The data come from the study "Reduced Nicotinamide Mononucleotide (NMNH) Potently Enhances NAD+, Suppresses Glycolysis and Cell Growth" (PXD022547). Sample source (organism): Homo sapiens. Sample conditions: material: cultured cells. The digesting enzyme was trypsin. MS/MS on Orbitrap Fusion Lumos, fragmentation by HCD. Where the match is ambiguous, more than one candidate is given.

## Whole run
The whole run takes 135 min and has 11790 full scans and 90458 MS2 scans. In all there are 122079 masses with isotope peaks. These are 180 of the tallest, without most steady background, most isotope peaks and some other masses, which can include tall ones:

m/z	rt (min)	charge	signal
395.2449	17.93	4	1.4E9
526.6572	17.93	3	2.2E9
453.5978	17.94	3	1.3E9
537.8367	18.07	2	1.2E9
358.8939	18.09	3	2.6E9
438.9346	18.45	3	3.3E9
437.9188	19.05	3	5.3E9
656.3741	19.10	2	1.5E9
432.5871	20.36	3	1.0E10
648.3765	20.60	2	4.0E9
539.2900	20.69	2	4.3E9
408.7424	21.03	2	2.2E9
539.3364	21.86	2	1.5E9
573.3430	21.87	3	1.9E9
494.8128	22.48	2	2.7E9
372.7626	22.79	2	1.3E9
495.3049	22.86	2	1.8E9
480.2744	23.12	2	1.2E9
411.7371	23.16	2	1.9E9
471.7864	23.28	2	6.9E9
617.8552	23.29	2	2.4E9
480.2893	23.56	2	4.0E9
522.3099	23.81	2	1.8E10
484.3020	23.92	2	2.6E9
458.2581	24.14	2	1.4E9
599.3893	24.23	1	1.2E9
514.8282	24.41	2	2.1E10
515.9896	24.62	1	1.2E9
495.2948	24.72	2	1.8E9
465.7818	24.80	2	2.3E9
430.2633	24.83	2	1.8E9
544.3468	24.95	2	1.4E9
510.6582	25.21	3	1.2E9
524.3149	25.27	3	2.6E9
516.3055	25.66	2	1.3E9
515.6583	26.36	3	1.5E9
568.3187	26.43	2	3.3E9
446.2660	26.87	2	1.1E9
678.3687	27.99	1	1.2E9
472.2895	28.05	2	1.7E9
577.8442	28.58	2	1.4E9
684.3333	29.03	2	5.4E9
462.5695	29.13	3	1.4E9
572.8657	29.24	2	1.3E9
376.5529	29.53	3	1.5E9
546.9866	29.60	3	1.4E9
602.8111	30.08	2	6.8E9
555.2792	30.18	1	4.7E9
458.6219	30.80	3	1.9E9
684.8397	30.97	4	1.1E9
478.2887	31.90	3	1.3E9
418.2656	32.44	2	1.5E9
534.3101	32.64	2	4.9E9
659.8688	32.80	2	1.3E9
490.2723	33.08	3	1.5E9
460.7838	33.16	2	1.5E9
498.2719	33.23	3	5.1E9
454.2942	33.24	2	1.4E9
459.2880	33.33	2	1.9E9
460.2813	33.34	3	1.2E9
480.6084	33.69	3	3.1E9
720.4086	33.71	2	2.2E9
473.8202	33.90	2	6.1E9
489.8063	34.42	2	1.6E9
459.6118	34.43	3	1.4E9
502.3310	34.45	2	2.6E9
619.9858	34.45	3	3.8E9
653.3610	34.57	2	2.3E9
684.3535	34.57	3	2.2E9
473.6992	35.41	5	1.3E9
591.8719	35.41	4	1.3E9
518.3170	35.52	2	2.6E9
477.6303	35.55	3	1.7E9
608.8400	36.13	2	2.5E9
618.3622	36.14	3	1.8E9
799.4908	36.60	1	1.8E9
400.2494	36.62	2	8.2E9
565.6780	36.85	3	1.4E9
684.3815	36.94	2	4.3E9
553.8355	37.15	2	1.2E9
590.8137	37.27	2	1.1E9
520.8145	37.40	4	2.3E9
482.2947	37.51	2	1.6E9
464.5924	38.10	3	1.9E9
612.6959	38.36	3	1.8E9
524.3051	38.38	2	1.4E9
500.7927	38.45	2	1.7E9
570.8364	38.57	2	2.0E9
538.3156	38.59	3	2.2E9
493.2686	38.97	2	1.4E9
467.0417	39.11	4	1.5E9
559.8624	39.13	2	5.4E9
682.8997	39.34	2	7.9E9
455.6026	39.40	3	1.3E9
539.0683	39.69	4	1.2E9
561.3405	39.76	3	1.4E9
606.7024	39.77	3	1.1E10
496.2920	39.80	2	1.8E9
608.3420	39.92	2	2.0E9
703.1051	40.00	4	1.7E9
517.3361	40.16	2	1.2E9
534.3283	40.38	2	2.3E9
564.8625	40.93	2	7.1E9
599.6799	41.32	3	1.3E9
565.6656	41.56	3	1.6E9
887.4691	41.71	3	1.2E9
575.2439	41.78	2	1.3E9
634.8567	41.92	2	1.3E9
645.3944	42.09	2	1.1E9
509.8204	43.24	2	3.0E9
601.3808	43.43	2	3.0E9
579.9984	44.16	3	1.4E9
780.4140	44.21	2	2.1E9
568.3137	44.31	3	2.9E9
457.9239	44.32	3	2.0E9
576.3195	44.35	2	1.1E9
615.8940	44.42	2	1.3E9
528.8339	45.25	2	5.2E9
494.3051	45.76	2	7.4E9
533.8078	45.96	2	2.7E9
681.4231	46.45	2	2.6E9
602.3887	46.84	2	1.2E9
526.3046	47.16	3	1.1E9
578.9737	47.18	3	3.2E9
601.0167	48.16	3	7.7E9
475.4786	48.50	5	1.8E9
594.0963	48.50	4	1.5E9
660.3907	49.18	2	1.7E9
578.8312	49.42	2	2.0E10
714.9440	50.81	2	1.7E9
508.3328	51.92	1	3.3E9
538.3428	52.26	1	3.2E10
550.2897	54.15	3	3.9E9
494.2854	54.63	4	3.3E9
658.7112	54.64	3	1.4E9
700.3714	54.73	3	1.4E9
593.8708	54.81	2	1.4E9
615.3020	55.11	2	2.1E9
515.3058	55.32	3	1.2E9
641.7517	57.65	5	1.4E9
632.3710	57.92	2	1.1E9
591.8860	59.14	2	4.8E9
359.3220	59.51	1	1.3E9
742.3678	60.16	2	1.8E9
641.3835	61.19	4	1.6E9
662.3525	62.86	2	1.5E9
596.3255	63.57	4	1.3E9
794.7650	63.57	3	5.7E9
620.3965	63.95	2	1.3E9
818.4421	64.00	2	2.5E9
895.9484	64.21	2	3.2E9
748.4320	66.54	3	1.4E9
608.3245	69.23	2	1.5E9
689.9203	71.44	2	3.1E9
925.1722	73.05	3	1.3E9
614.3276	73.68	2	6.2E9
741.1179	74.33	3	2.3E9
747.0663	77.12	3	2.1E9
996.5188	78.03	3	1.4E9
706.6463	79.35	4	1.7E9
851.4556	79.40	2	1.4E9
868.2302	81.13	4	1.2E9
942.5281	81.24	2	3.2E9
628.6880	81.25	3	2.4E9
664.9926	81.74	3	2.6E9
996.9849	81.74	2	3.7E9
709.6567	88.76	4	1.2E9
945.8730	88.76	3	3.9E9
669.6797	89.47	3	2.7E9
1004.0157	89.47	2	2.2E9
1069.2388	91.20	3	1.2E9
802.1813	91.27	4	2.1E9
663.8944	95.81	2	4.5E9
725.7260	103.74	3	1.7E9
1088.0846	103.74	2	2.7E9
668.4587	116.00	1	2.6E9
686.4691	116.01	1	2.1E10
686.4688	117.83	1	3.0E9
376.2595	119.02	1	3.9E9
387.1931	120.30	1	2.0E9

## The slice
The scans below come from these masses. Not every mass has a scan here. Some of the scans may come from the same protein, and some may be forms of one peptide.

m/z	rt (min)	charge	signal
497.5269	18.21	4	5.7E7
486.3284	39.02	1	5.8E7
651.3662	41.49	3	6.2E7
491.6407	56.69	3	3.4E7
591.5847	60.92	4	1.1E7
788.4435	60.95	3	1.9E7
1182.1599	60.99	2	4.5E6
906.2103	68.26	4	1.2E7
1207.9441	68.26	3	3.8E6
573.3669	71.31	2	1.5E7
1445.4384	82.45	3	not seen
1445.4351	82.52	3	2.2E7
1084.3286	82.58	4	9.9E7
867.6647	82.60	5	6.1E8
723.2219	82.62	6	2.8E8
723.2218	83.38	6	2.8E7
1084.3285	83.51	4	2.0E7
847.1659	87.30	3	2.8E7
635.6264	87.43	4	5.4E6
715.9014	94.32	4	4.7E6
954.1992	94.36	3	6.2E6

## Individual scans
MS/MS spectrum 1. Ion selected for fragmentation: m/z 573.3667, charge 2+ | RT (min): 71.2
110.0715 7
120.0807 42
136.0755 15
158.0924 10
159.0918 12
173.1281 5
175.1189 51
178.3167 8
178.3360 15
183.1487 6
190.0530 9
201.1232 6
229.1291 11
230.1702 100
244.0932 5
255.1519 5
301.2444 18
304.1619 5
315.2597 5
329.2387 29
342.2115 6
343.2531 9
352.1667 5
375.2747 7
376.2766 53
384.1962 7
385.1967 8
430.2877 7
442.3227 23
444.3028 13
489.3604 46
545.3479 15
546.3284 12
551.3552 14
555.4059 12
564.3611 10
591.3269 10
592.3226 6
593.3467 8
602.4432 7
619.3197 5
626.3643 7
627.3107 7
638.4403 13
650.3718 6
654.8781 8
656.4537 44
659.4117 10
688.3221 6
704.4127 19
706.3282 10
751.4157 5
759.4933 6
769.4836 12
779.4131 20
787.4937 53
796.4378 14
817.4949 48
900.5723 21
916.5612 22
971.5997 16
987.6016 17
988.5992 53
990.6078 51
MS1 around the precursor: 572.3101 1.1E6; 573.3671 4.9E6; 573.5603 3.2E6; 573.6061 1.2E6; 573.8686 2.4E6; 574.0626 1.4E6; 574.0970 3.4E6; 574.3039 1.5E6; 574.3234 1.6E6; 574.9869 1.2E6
Fragment matches: 175.1189 (y1), 591.3269 (y5), 704.4127 (y6), 817.4949 (y7), 329.2387 (b1), 442.3227 (b2), 555.4059 (b3), 656.4537 (b4), 787.4937 (b5), 900.5723 (b6), 158.0924 (y1-NH3), 229.1291 (y2-NH3), 342.2115 (y3-NH3), 638.4403 (b4-H2O), 769.4836 (b5-H2O), 301.2444 (a1), 564.3611 (prec-H2O 2+), 230.1702 (intact tag)
Peptide: [TMT6plex]-VLLTMIAR
Posterior probability: 0.99

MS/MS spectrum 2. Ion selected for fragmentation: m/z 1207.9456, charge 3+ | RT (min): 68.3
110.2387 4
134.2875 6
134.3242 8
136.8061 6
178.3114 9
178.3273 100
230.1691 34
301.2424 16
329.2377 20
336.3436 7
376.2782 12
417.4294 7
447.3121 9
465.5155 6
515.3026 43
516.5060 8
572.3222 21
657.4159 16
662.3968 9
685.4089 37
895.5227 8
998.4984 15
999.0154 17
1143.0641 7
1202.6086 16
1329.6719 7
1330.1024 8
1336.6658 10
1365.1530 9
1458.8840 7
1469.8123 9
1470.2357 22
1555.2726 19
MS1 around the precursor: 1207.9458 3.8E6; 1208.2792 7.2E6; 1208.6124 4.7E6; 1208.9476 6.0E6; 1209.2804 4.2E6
Fragment matches: 376.2782 (y1), 447.3121 (y2), 662.3968 (y4), 329.2377 (b1), 515.3026 (b3), 572.3222 (b4), 685.4089 (b5), 301.2424 (a1), 657.4159 (a5), 230.1691 (intact tag)
Peptide: [TMT6plex]-VADGLPLAASMQEDEQSGRDLQQYQSQAK[TMT6plex]
Posterior probability: 0.90

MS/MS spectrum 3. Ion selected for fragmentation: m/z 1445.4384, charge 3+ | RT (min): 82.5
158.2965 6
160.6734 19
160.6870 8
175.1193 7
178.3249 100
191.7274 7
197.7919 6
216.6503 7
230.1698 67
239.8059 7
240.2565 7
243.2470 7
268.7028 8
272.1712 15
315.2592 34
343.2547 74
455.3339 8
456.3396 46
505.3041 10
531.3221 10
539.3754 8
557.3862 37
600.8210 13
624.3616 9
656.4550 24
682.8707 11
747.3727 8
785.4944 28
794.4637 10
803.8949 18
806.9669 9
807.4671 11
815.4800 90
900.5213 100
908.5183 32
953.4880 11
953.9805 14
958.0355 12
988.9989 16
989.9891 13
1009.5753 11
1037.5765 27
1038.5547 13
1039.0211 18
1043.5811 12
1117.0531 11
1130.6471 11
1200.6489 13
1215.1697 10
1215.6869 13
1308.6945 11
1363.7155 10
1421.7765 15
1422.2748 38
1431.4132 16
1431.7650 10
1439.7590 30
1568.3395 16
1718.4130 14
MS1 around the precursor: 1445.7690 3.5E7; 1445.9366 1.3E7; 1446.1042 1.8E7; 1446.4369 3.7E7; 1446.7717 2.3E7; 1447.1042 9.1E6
Fragment matches: 175.1193 (y1), 272.1712 (y2), 531.3221 (y9 2+), 815.4800 (y15 2+), 908.5183 (y17 2+), 958.0355 (y18 2+), 1215.1697 (y24 2+), 1421.7765 (y29 2+), 343.2547 (b1), 456.3396 (b2), 557.3862 (b3), 656.4550 (b4), 785.4944 (b5), 900.5213 (b6), 1037.5765 (b7), 1200.6489 (b8), 600.8210 (b8 2+), 1363.7155 (b9), 803.8949 (b12 2+), 953.4880 (b15 2+), 988.9989 (b16 2+), 624.3616 (y5-NH3), 794.4637 (y7-NH3), 806.9669 (y15-NH3 2+), 539.3754 (b3-H2O), 315.2592 (a1), 1439.7590 (prec-NH3 3+), 230.1698 (intact tag), 807.4671 (y15-NH3 2+ iso1), 1422.2748 (y29 2+ iso1)
Peptide: [TMT6plex]-ILTVEDHYYEGGIGEAVSSAVVGEPGITVTHLAVNRVPR
Posterior probability: 0.99

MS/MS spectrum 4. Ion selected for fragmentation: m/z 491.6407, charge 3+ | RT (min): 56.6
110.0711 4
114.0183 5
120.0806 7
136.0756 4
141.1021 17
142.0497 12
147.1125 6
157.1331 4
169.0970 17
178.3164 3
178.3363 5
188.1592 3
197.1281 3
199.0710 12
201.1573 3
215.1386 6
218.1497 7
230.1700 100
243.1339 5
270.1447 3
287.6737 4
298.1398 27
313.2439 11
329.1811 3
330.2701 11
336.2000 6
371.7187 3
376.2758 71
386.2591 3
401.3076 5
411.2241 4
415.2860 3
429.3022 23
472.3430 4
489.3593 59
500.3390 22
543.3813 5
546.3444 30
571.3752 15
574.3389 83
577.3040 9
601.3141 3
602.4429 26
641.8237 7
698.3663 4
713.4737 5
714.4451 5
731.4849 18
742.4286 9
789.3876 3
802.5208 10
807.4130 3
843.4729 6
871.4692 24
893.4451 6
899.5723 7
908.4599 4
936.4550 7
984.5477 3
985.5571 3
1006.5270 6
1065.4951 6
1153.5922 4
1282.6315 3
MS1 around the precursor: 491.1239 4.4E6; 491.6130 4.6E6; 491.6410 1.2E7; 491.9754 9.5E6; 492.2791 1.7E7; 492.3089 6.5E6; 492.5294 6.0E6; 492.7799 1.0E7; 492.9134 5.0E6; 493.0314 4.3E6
Fragment matches: 376.2758 (y1), 489.3593 (y2), 602.4429 (y3), 731.4849 (y4), 802.5208 (y5), 899.5723 (y6), 574.3389 (b3), 287.6737 (b3 2+), 336.2000 (b4 2+), 742.4286 (b5), 371.7187 (b5 2+), 871.4692 (b6), 984.5477 (b7), 713.4737 (y4-H2O), 546.3444 (a3), 843.4729 (a6), 141.1021 (internal PA-CO), 169.0970 (internal PA), 215.1386 (internal EL-CO), 243.1339 (internal EL), 298.1398 (internal PAE), 411.2241 (internal PAEL), 230.1700 (intact tag), 985.5571 (b7 iso1)
Peptide: [TMT6plex]-SGK[Lactyl]PAELLK[TMT6plex]
Posterior probability: 0.75

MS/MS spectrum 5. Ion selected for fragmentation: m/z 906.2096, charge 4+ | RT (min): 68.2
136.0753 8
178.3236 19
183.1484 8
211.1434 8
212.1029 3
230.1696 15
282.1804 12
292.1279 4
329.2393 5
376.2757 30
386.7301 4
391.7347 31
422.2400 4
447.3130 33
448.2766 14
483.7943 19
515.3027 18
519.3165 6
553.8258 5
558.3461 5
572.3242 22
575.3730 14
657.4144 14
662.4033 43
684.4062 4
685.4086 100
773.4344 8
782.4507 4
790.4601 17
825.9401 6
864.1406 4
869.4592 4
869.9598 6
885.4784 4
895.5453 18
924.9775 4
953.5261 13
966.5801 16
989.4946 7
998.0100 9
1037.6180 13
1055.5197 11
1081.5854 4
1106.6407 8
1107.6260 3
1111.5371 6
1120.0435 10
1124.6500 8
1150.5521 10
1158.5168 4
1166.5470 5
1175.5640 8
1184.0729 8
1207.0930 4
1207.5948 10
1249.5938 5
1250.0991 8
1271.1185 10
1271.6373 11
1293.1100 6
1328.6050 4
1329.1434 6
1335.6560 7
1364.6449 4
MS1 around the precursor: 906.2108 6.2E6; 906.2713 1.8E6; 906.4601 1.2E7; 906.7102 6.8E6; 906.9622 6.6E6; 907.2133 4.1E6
Same neutral mass as scan 2, at another charge and at about the same time. Shared peaks include that scan's b1, b3, b4, b5, y1, y2 and y4.
Fragment matches: 376.2757 (y1), 447.3130 (y2), 575.3730 (y3), 662.4033 (y4), 790.4601 (y5), 953.5261 (y6), 1081.5854 (y7), 825.9401 (y12 2+), 869.4592 (y13 2+), 998.0100 (y15 2+), 1055.5197 (y16 2+), 1120.0435 (y17 2+), 1184.0729 (y18 2+), 1249.5938 (y19 2+), 1293.1100 (y20 2+), 329.2393 (b1), 515.3027 (b3), 572.3242 (b4), 685.4086 (b5), 895.5453 (b7), 966.5801 (b8), 1037.6180 (b9), 1124.6500 (b10), 1150.5521 (b20 2+), 1207.0930 (b21 2+), 1271.1185 (b22 2+), 558.3461 (y3-NH3), 773.4344 (y5-NH3), 386.7301 (y5-H2O 2+), 924.9775 (y14-NH3 2+), 989.4946 (y15-NH3 2+), 1111.5371 (y17-NH3 2+), 1175.5640 (y18-NH3 2+), 1106.6407 (b10-H2O), 657.4144 (a5), 183.1484 (internal LP-CO), 211.1434 (internal LP), 282.1804 (internal PLA), 292.1279 (internal QY), 136.0753 (immonium Y), 230.1696 (intact tag), 869.9598 (y13 2+ iso1), 1207.5948 (b21 2+ iso1), 1250.0991 (y19 2+ iso1)
Peptide: [TMT6plex]-VADGLPLAASMQEDEQSGRDLQQYQSQAK[TMT6plex]
Posterior probability: 0.99

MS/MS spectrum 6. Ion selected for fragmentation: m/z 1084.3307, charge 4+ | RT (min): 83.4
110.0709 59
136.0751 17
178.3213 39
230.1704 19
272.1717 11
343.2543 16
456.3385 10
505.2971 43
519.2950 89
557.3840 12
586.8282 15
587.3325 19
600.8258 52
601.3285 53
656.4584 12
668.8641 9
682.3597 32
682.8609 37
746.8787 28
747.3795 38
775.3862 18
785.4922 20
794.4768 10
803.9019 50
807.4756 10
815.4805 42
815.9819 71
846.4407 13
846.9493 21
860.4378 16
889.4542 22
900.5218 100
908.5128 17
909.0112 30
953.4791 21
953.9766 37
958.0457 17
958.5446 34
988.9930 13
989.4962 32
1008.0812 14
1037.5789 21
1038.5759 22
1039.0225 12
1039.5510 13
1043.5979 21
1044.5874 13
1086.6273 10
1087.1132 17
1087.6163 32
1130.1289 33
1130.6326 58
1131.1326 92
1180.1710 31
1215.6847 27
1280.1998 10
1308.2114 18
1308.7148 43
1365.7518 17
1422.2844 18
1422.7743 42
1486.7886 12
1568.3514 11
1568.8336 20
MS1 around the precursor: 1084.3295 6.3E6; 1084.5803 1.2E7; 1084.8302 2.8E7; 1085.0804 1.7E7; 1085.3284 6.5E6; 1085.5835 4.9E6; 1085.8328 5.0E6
Same neutral mass as scan 3, in a different charge state. The peaks in common include that scan's b8 2+, b12 2+, b15 2+, b16 2+, y2, y15 2+, y17 2+ and y18 2+.
Fragment matches: 272.1717 (y2), 815.4805 (y15 2+), 908.5128 (y17 2+), 958.0457 (y18 2+), 1086.6273 (y21 2+), 1130.1289 (y22 2+), 1308.2114 (y26 2+), 343.2543 (b1), 456.3385 (b2), 557.3840 (b3), 656.4584 (b4), 785.4922 (b5), 900.5218 (b6), 1037.5789 (b7), 519.2950 (b7 2+), 600.8258 (b8 2+), 682.3597 (b9 2+), 746.8787 (b10 2+), 775.3862 (b11 2+), 803.9019 (b12 2+), 860.4378 (b13 2+), 953.4791 (b15 2+), 988.9930 (b16 2+), 110.0709 (immonium H), 136.0751 (immonium Y), 230.1704 (intact tag), 601.3285 (b8 2+ iso1), 682.8609 (b9 2+ iso1), 747.3795 (b10 2+ iso1), 815.9819 (y15 2+ iso1), 909.0112 (y17 2+ iso1), 953.9766 (b15 2+ iso1), 958.5446 (y18 2+ iso1), 1038.5759 (b7 iso1), 1130.6326 (y22 2+ iso1), 1131.1326 (y22 2+ iso2), 1308.7148 (y26 2+ iso1)
Peptide: [TMT6plex]-ILTVEDHYYEGGIGEAVSSAVVGEPGITVTHLAVNRVPR
Posterior probability: 0.99

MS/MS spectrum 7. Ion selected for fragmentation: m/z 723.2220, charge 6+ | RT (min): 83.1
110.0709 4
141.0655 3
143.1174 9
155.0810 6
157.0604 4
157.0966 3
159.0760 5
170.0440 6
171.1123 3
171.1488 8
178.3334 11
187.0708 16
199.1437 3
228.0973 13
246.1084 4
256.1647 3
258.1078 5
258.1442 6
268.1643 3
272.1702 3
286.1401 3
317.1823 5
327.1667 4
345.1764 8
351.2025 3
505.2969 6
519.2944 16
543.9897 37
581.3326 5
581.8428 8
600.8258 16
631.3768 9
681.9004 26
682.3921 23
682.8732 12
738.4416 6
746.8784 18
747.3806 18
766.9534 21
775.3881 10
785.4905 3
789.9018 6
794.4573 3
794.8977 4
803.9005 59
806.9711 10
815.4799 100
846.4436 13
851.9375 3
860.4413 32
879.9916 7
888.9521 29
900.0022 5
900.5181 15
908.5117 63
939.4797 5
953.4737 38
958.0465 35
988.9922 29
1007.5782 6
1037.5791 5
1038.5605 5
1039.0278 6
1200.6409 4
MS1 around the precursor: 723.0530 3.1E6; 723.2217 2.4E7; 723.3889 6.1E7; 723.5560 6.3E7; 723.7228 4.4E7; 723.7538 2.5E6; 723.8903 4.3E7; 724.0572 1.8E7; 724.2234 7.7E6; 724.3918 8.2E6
The same neutral mass as scan 3, in a different charge state. Shared peaks include scan 3's b8 2+, b12 2+, b15 2+, b16 2+, y2, y15 2+, y17 2+ and y18 2+.
Fragment matches: 272.1702 (y2), 581.8428 (y10 2+), 631.3768 (y11 2+), 681.9004 (y12 2+), 738.4416 (y13 2+), 766.9534 (y14 2+), 815.4799 (y15 2+), 543.9897 (y15 3+), 908.5117 (y17 2+), 958.0465 (y18 2+), 1007.5782 (y19 2+), 785.4905 (b5), 900.5181 (b6), 1037.5791 (b7), 519.2944 (b7 2+), 1200.6409 (b8), 600.8258 (b8 2+), 746.8784 (b10 2+), 775.3881 (b11 2+), 803.9005 (b12 2+), 860.4413 (b13 2+), 888.9521 (b14 2+), 953.4737 (b15 2+), 988.9922 (b16 2+), 794.4573 (y7-NH3), 806.9711 (y15-NH3 2+), 900.0022 (y17-NH3 2+), 794.8977 (b12-H2O 2+), 141.0655 (internal SA-H2O), 143.1174 (internal GI-CO), 155.0810 (internal PG), 157.0966 (internal VG), 159.0760 (internal SA), 171.1123 (internal GI), 171.1488 (internal VV-CO), 187.0708 (internal EG), 199.1437 (internal VV), 228.0973 (internal SSA-H2O), 246.1084 (internal SSA), 256.1647 (internal VVG), 258.1078 (internal GEA), 258.1442 (internal AVS), 268.1643 (internal PGI), 286.1401 (internal VGE), 345.1764 (internal AVSS), 110.0709 (immonium H), 747.3806 (b10 2+ iso1)
Peptide: [TMT6plex]-ILTVEDHYYEGGIGEAVSSAVVGEPGITVTHLAVNRVPR
Posterior probability: 0.99

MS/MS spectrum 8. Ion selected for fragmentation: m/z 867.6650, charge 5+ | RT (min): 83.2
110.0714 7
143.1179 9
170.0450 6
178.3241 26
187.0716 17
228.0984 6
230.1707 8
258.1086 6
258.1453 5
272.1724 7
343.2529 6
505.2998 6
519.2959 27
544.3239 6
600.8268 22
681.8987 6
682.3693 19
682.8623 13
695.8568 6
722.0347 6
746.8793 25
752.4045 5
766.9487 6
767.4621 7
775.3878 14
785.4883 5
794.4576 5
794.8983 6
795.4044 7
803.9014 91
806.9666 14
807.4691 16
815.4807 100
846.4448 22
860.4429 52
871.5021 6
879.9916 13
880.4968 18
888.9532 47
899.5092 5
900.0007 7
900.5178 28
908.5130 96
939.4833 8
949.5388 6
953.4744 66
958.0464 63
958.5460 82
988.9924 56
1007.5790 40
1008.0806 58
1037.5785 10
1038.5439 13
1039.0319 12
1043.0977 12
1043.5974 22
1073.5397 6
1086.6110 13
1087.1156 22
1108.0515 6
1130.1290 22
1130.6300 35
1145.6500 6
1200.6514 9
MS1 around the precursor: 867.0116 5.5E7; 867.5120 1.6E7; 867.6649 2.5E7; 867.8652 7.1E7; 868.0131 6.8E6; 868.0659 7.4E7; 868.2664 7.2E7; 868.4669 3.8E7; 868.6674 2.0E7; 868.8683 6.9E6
The same neutral mass as scan 7, at another charge and at about the same time. Shared peaks include scan 7's b16 2+, y2, y12 2+, y14 2+, y15 2+, y17 2+, y18 2+ and y19 2+.
Fragment matches: 272.1724 (y2), 681.8987 (y12 2+), 766.9487 (y14 2+), 815.4807 (y15 2+), 879.9916 (y16 2+), 908.5130 (y17 2+), 958.0464 (y18 2+), 1007.5790 (y19 2+), 1043.0977 (y20 2+), 1086.6110 (y21 2+), 1130.1290 (y22 2+), 343.2529 (b1), 785.4883 (b5), 900.5178 (b6), 1037.5785 (b7), 519.2959 (b7 2+), 1200.6514 (b8), 600.8268 (b8 2+), 746.8793 (b10 2+), 775.3878 (b11 2+), 803.9014 (b12 2+), 860.4429 (b13 2+), 888.9532 (b14 2+), 953.4744 (b15 2+), 988.9924 (b16 2+), 794.4576 (y7-NH3), 1145.6500 (y10-NH3), 806.9666 (y15-NH3 2+), 871.5021 (y16-NH3 2+), 899.5092 (y17-H2O 2+), 900.0007 (y17-NH3 2+), 949.5388 (y18-NH3 2+), 794.8983 (b12-H2O 2+), 187.0716 (internal EG), 258.1086 (internal GEA), 258.1453 (internal AVS), 110.0714 (immonium H), 230.1707 (intact tag), 795.4044 (b12-H2O 2+ iso1), 807.4691 (y15-NH3 2+ iso1), 880.4968 (y16 2+ iso1), 958.5460 (y18 2+ iso1), 1008.0806 (y19 2+ iso1), 1043.5974 (y20 2+ iso1), 1087.1156 (y21 2+ iso1), 1130.6300 (y22 2+ iso1)
Peptide: [TMT6plex]-ILTVEDHYYEGGIGEAVSSAVVGEPGITVTHLAVNRVPR
Posterior probability: 0.99

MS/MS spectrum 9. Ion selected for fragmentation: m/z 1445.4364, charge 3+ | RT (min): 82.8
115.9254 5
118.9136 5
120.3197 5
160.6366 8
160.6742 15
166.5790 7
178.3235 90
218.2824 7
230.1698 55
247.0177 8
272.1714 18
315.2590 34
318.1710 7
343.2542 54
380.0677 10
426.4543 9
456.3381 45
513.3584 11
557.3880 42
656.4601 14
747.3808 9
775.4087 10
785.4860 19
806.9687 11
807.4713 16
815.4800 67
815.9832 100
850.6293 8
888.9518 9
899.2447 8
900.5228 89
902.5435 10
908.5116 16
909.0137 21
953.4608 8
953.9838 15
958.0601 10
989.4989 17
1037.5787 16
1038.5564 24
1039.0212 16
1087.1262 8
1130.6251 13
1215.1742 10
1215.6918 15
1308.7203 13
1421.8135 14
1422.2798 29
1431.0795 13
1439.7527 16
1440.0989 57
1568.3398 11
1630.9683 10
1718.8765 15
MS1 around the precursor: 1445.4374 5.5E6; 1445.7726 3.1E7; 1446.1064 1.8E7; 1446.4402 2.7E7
Same neutral mass as scan 7, at another charge and at about the same time. Shared peaks include that scan's b5, b6, b7, b14 2+, y2, y15 2+ and y17 2+.
Fragment matches: 272.1714 (y2), 815.4800 (y15 2+), 908.5116 (y17 2+), 1215.1742 (y24 2+), 343.2542 (b1), 456.3381 (b2), 557.3880 (b3), 656.4601 (b4), 785.4860 (b5), 900.5228 (b6), 1037.5787 (b7), 888.9518 (b14 2+), 806.9687 (y15-NH3 2+), 315.2590 (a1), 1439.7527 (prec-NH3 3+), 230.1698 (intact tag), 807.4713 (y15-NH3 2+ iso1), 815.9832 (y15 2+ iso1), 909.0137 (y17 2+ iso1), 1440.0989 (prec-NH3 3+ iso1)
Peptide: [TMT6plex]-ILTVEDHYYEGGIGEAVSSAVVGEPGITVTHLAVNRVPR
Posterior probability: 0.90

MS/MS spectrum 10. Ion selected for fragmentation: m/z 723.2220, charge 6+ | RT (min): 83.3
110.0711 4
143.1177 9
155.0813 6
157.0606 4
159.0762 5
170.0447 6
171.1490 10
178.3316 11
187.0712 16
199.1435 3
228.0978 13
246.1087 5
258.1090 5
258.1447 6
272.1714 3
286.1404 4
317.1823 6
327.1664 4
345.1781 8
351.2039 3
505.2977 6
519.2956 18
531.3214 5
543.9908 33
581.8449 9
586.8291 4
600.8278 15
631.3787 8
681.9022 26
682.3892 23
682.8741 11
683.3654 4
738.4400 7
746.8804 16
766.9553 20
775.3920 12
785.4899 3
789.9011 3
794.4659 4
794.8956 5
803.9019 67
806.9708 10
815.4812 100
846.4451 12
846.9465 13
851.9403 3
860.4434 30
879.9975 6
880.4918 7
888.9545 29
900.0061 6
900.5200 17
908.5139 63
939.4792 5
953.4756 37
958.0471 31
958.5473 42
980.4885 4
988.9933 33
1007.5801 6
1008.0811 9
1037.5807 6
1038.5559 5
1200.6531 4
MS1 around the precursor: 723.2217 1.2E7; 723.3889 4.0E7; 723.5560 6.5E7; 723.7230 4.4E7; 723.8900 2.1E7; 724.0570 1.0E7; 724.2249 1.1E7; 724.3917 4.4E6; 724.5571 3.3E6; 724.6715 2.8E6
Same precursor as scan 7 and at about the same time. Recurring here: scan 7's y12 2+, y13 2+, y14 2+, y15 2+, y15 3+, y17 2+, y18 2+ and y19 2+.
Fragment matches: 272.1714 (y2), 531.3214 (y9 2+), 581.8449 (y10 2+), 631.3787 (y11 2+), 681.9022 (y12 2+), 738.4400 (y13 2+), 766.9553 (y14 2+), 815.4812 (y15 2+), 543.9908 (y15 3+), 879.9975 (y16 2+), 908.5139 (y17 2+), 958.0471 (y18 2+), 1007.5801 (y19 2+), 785.4899 (b5), 900.5200 (b6), 1037.5807 (b7), 519.2956 (b7 2+), 1200.6531 (b8), 600.8278 (b8 2+), 746.8804 (b10 2+), 775.3920 (b11 2+), 803.9019 (b12 2+), 860.4434 (b13 2+), 888.9545 (b14 2+), 953.4756 (b15 2+), 988.9933 (b16 2+), 794.4659 (y7-NH3), 806.9708 (y15-NH3 2+), 900.0061 (y17-NH3 2+), 794.8956 (b12-H2O 2+), 155.0813 (internal PG), 159.0762 (internal SA), 171.1490 (internal VV-CO), 187.0712 (internal EG), 199.1435 (internal VV), 228.0978 (internal SSA-H2O), 246.1087 (internal SSA), 258.1090 (internal GEA), 258.1447 (internal AVS), 286.1404 (internal VGE), 345.1781 (internal AVSS), 110.0711 (immonium H), 880.4918 (y16 2+ iso1), 958.5473 (y18 2+ iso1), 1008.0811 (y19 2+ iso1)
Peptide: [TMT6plex]-ILTVEDHYYEGGIGEAVSSAVVGEPGITVTHLAVNRVPR
Posterior probability: 0.99

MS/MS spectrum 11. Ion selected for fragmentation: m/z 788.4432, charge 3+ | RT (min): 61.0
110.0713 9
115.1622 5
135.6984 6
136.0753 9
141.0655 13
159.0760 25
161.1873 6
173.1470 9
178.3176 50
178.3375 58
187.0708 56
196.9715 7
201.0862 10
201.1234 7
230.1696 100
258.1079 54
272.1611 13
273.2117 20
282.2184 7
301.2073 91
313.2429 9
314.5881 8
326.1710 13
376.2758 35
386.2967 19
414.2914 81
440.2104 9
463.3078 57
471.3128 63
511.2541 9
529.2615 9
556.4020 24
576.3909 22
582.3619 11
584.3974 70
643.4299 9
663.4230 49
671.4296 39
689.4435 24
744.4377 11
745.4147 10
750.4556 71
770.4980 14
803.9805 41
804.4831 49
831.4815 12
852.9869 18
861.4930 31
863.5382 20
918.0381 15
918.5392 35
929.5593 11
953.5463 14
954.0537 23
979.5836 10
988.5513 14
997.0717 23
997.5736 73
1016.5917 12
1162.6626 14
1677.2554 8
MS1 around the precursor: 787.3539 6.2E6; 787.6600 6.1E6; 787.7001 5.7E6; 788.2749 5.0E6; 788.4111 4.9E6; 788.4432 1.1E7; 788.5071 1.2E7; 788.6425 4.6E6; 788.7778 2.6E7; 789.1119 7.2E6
Fragment matches: 376.2758 (y1), 463.3078 (y2), 576.3909 (y3), 663.4230 (y4), 750.4556 (y5), 863.5382 (y6), 1162.6626 (y9), 803.9805 (y11 2+), 861.4930 (y12 2+), 918.0381 (y13 2+), 953.5463 (y14 2+), 997.0717 (y15 2+), 187.0708 (b2), 258.1079 (b3), 529.2615 (b6), 852.9869 (y12-NH3 2+), 988.5513 (y15-NH3 2+), 440.2104 (b5-H2O), 511.2541 (b6-H2O), 159.0760 (a2), 272.1611 (internal ALS), 230.1696 (intact tag), 804.4831 (y11 2+ iso1), 954.0537 (y14 2+ iso1)
Peptide: GEALSALDSK[TMT6plex]ANNLSSLSK[TMT6plex]
Posterior probability: 0.99

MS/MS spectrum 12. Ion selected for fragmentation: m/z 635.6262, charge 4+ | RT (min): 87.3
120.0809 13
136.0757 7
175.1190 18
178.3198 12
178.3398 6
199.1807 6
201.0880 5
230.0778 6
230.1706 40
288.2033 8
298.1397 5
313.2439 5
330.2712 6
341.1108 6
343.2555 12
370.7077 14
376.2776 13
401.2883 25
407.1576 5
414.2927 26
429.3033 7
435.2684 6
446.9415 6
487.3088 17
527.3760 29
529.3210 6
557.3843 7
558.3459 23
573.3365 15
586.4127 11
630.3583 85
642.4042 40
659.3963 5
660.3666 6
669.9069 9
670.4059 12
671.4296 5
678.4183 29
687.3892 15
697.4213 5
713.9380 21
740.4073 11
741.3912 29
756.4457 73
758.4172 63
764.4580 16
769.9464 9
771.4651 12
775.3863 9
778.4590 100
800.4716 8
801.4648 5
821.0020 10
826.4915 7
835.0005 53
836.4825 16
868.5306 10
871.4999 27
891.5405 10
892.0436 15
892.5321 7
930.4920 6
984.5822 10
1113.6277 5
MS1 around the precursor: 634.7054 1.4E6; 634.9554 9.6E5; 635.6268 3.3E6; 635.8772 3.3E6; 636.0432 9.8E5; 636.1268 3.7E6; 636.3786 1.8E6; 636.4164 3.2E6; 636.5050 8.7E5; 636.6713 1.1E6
Fragment matches: 175.1190 (y1), 288.2033 (y2), 401.2883 (y3), 573.3365 (y5), 630.3583 (y6), 758.4172 (y7), 871.4999 (y8), 984.5822 (y9), 1113.6277 (y10), 771.4651 (y12 2+), 892.5321 (y14 2+), 343.2555 (b1), 414.2927 (b2), 527.3760 (b3), 642.4042 (b4), 756.4457 (b5), 678.4183 (b8 2+), 713.9380 (b9 2+), 778.4590 (b10 2+), 835.0005 (b11 2+), 891.5405 (b12 2+), 740.4073 (y7-H2O), 741.3912 (y7-NH3), 370.7077 (y7-H2O 2+), 669.9069 (b8-NH3 2+), 769.9464 (b10-NH3 2+), 826.4915 (b11-NH3 2+), 201.0880 (internal AE), 230.0778 (internal DN), 429.3033 (internal K[TMT6plex]A), 487.3088 (internal EK[TMT6plex]), 558.3459 (internal EK[TMT6plex]A), 671.4296 (internal LEK[TMT6plex]A), 687.3892 (internal EK[TMT6plex]AE), 230.1706 (intact tag), 670.4059 (b8-NH3 2+ iso1), 892.0436 (b12 2+ iso1)
Peptide: [TMT6plex]-IAIDNLEK[TMT6plex]AELLQGGDLLR
Posterior probability: 0.99

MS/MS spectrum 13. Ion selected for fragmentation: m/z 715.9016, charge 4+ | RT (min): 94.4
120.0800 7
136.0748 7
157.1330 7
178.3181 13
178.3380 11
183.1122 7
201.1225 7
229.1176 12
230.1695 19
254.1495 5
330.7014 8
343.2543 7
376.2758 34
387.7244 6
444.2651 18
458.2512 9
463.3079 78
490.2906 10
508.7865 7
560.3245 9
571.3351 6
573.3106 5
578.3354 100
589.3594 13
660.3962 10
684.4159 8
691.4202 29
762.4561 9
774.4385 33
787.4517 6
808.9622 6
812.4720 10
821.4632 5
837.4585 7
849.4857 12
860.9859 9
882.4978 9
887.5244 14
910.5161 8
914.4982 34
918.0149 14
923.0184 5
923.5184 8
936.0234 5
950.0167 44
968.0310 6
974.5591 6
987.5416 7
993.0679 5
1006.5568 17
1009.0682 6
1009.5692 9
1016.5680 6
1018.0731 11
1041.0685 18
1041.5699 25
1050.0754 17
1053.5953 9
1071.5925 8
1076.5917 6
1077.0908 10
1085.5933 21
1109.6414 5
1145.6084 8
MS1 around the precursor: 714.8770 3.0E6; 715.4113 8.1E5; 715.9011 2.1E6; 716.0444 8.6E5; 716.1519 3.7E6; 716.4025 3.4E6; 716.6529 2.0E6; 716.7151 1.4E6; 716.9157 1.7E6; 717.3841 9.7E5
Fragment matches: 376.2758 (y1), 463.3079 (y2), 578.3354 (y3), 691.4202 (y4), 762.4561 (y5), 849.4857 (y6), 808.9622 (y13 2+), 923.0184 (y15 2+), 987.5416 (y16 2+), 343.2543 (b1), 490.2906 (b2), 589.3594 (b3), 660.3962 (b4), 774.4385 (b5), 887.5244 (b6), 1016.5680 (b7), 1145.6084 (b8), 821.4632 (b12 2+), 914.4982 (b14 2+), 950.0167 (b15 2+), 1006.5568 (b16 2+), 1050.0754 (b17 2+), 1085.5933 (b18 2+), 560.3245 (y3-H2O), 1041.0685 (b17-H2O 2+), 1076.5917 (b18-H2O 2+), 183.1122 (internal LS-H2O), 201.1225 (internal LS), 229.1176 (internal EV), 230.1695 (intact tag), 923.5184 (y15 2+ iso1), 1041.5699 (b17-H2O 2+ iso1), 1077.0908 (b18-H2O 2+ iso1)
Peptide: [TMT6plex]-IM[Oxidation]VANIEEVLQRGEALSALDSK[TMT6plex]
Posterior probability: 0.99

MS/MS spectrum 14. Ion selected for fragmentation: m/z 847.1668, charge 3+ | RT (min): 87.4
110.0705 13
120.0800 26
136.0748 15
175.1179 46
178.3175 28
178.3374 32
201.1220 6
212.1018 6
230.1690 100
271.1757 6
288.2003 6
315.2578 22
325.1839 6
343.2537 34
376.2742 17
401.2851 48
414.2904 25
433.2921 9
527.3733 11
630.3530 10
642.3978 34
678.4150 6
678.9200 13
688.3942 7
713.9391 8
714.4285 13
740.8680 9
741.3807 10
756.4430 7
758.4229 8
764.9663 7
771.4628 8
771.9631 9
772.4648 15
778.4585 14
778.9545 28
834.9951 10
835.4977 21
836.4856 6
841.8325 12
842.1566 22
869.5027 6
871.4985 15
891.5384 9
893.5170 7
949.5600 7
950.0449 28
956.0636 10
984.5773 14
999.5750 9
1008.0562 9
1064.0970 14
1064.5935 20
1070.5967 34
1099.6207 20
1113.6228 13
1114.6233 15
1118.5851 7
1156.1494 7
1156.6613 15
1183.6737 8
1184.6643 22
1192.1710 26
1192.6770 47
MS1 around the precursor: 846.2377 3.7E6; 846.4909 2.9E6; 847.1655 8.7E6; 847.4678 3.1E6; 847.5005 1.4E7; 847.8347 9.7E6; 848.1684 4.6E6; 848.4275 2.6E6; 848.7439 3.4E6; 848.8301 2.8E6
Same neutral mass as scan 12, in a different charge state and at about the same time. Recurring here: that scan's y2, y3, y6, y7, y8, y9, y10 and y12 2+.
Fragment matches: 175.1179 (y1), 288.2003 (y2), 401.2851 (y3), 630.3530 (y6), 758.4229 (y7), 871.4985 (y8), 984.5773 (y9), 1113.6228 (y10), 1184.6643 (y11), 771.4628 (y12 2+), 949.5600 (y15 2+), 343.2537 (b1), 414.2904 (b2), 527.3733 (b3), 642.3978 (b4), 756.4430 (b5), 678.4150 (b8 2+), 713.9391 (b9 2+), 778.4585 (b10 2+), 834.9951 (b11 2+), 891.5384 (b12 2+), 271.1757 (y2-NH3), 741.3807 (y7-NH3), 315.2578 (a1), 714.4285 (internal NLEK[TMT6plex]), 230.1690 (intact tag), 771.9631 (y12 2+ iso1), 772.4648 (y12 2+ iso2), 1114.6233 (y10 iso1)
Peptide: [TMT6plex]-IAIDNLEK[TMT6plex]AELLQGGDLLR
Posterior probability: 0.99

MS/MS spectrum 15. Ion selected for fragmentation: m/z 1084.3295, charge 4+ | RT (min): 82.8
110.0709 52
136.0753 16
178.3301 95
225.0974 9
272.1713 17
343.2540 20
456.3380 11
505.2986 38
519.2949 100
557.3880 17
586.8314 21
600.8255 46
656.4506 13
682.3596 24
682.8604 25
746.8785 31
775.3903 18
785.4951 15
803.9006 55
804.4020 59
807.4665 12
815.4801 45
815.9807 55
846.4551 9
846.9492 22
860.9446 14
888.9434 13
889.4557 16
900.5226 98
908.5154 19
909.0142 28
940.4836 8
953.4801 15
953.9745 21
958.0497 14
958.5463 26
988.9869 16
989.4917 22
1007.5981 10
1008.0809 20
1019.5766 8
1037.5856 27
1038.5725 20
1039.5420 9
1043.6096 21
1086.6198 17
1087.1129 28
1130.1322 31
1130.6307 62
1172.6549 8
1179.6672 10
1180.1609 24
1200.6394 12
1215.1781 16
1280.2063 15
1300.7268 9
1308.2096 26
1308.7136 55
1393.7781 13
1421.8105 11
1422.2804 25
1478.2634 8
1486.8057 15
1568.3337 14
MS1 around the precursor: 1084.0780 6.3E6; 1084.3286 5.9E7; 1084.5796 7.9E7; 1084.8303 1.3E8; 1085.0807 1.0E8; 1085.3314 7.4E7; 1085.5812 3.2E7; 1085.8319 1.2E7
The same neutral mass as scan 8, at another charge and at about the same time. Shared peaks include scan 8's b15 2+, b16 2+, y2, y15 2+, y17 2+, y18 2+, y21 2+ and y22 2+.
Fragment matches: 272.1713 (y2), 815.4801 (y15 2+), 908.5154 (y17 2+), 958.0497 (y18 2+), 1086.6198 (y21 2+), 1130.1322 (y22 2+), 1179.6672 (y23 2+), 1215.1781 (y24 2+), 1308.2096 (y26 2+), 343.2540 (b1), 456.3380 (b2), 557.3880 (b3), 656.4506 (b4), 785.4951 (b5), 900.5226 (b6), 1037.5856 (b7), 519.2949 (b7 2+), 1200.6394 (b8), 600.8255 (b8 2+), 682.3596 (b9 2+), 746.8785 (b10 2+), 775.3903 (b11 2+), 803.9006 (b12 2+), 888.9434 (b14 2+), 953.4801 (b15 2+), 988.9869 (b16 2+), 1019.5766 (b7-H2O), 1172.6549 (a8), 110.0709 (immonium H), 136.0753 (immonium Y), 682.8604 (b9 2+ iso1), 804.4020 (b12 2+ iso1), 815.9807 (y15 2+ iso1), 909.0142 (y17 2+ iso1), 953.9745 (b15 2+ iso1), 958.5463 (y18 2+ iso1), 989.4917 (b16 2+ iso1), 1087.1129 (y21 2+ iso1), 1130.6307 (y22 2+ iso1), 1180.1609 (y23 2+ iso1), 1308.7136 (y26 2+ iso1)
Peptide: [TMT6plex]-ILTVEDHYYEGGIGEAVSSAVVGEPGITVTHLAVNRVPR
Posterior probability: 0.99

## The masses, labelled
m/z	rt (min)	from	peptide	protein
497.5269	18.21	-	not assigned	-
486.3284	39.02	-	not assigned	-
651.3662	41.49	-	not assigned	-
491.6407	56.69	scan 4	[TMT6plex]-SGK[Lactyl]PAELLK[TMT6plex] (uncertain)	TKT, if the peptide is right
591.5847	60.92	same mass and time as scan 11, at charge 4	GEALSALDSK[TMT6plex]ANNLSSLSK[TMT6plex]	SEC22B
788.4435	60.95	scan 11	GEALSALDSK[TMT6plex]ANNLSSLSK[TMT6plex]	SEC22B
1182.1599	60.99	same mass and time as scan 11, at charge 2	GEALSALDSK[TMT6plex]ANNLSSLSK[TMT6plex]	SEC22B
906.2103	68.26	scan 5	[TMT6plex]-VADGLPLAASMQEDEQSGRDLQQYQSQAK[TMT6plex]	SEC22B
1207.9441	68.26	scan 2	[TMT6plex]-VADGLPLAASMQEDEQSGRDLQQYQSQAK[TMT6plex]	SEC22B
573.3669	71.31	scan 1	[TMT6plex]-VLLTMIAR	SEC22B
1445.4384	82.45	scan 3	[TMT6plex]-ILTVEDHYYEGGIGEAVSSAVVGEPGITVTHLAVNRVPR	TKT
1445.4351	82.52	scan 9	[TMT6plex]-ILTVEDHYYEGGIGEAVSSAVVGEPGITVTHLAVNRVPR	TKT
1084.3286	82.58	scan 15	[TMT6plex]-ILTVEDHYYEGGIGEAVSSAVVGEPGITVTHLAVNRVPR	TKT
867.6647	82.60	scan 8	[TMT6plex]-ILTVEDHYYEGGIGEAVSSAVVGEPGITVTHLAVNRVPR	TKT
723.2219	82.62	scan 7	[TMT6plex]-ILTVEDHYYEGGIGEAVSSAVVGEPGITVTHLAVNRVPR	TKT
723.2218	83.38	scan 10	[TMT6plex]-ILTVEDHYYEGGIGEAVSSAVVGEPGITVTHLAVNRVPR	TKT
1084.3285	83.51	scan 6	[TMT6plex]-ILTVEDHYYEGGIGEAVSSAVVGEPGITVTHLAVNRVPR	TKT
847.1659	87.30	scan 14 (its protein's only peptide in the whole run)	[TMT6plex]-IAIDNLEK[TMT6plex]AELLQGGDLLR	BNIP1 (rests on one peptide)
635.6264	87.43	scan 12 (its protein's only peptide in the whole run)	[TMT6plex]-IAIDNLEK[TMT6plex]AELLQGGDLLR	BNIP1 (rests on one peptide)
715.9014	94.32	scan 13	[TMT6plex]-IM[Oxidation]VANIEEVLQRGEALSALDSK[TMT6plex]	SEC22B
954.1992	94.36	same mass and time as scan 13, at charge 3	[TMT6plex]-IM[Oxidation]VANIEEVLQRGEALSALDSK[TMT6plex]	SEC22B

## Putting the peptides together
- Scans 1, 2, 5, 11 and 13: 4 peptides of Vesicle-trafficking protein SEC22b (SEC22B, O75396). These scans cover residues 2-38 and 148-178 of its 215 residues.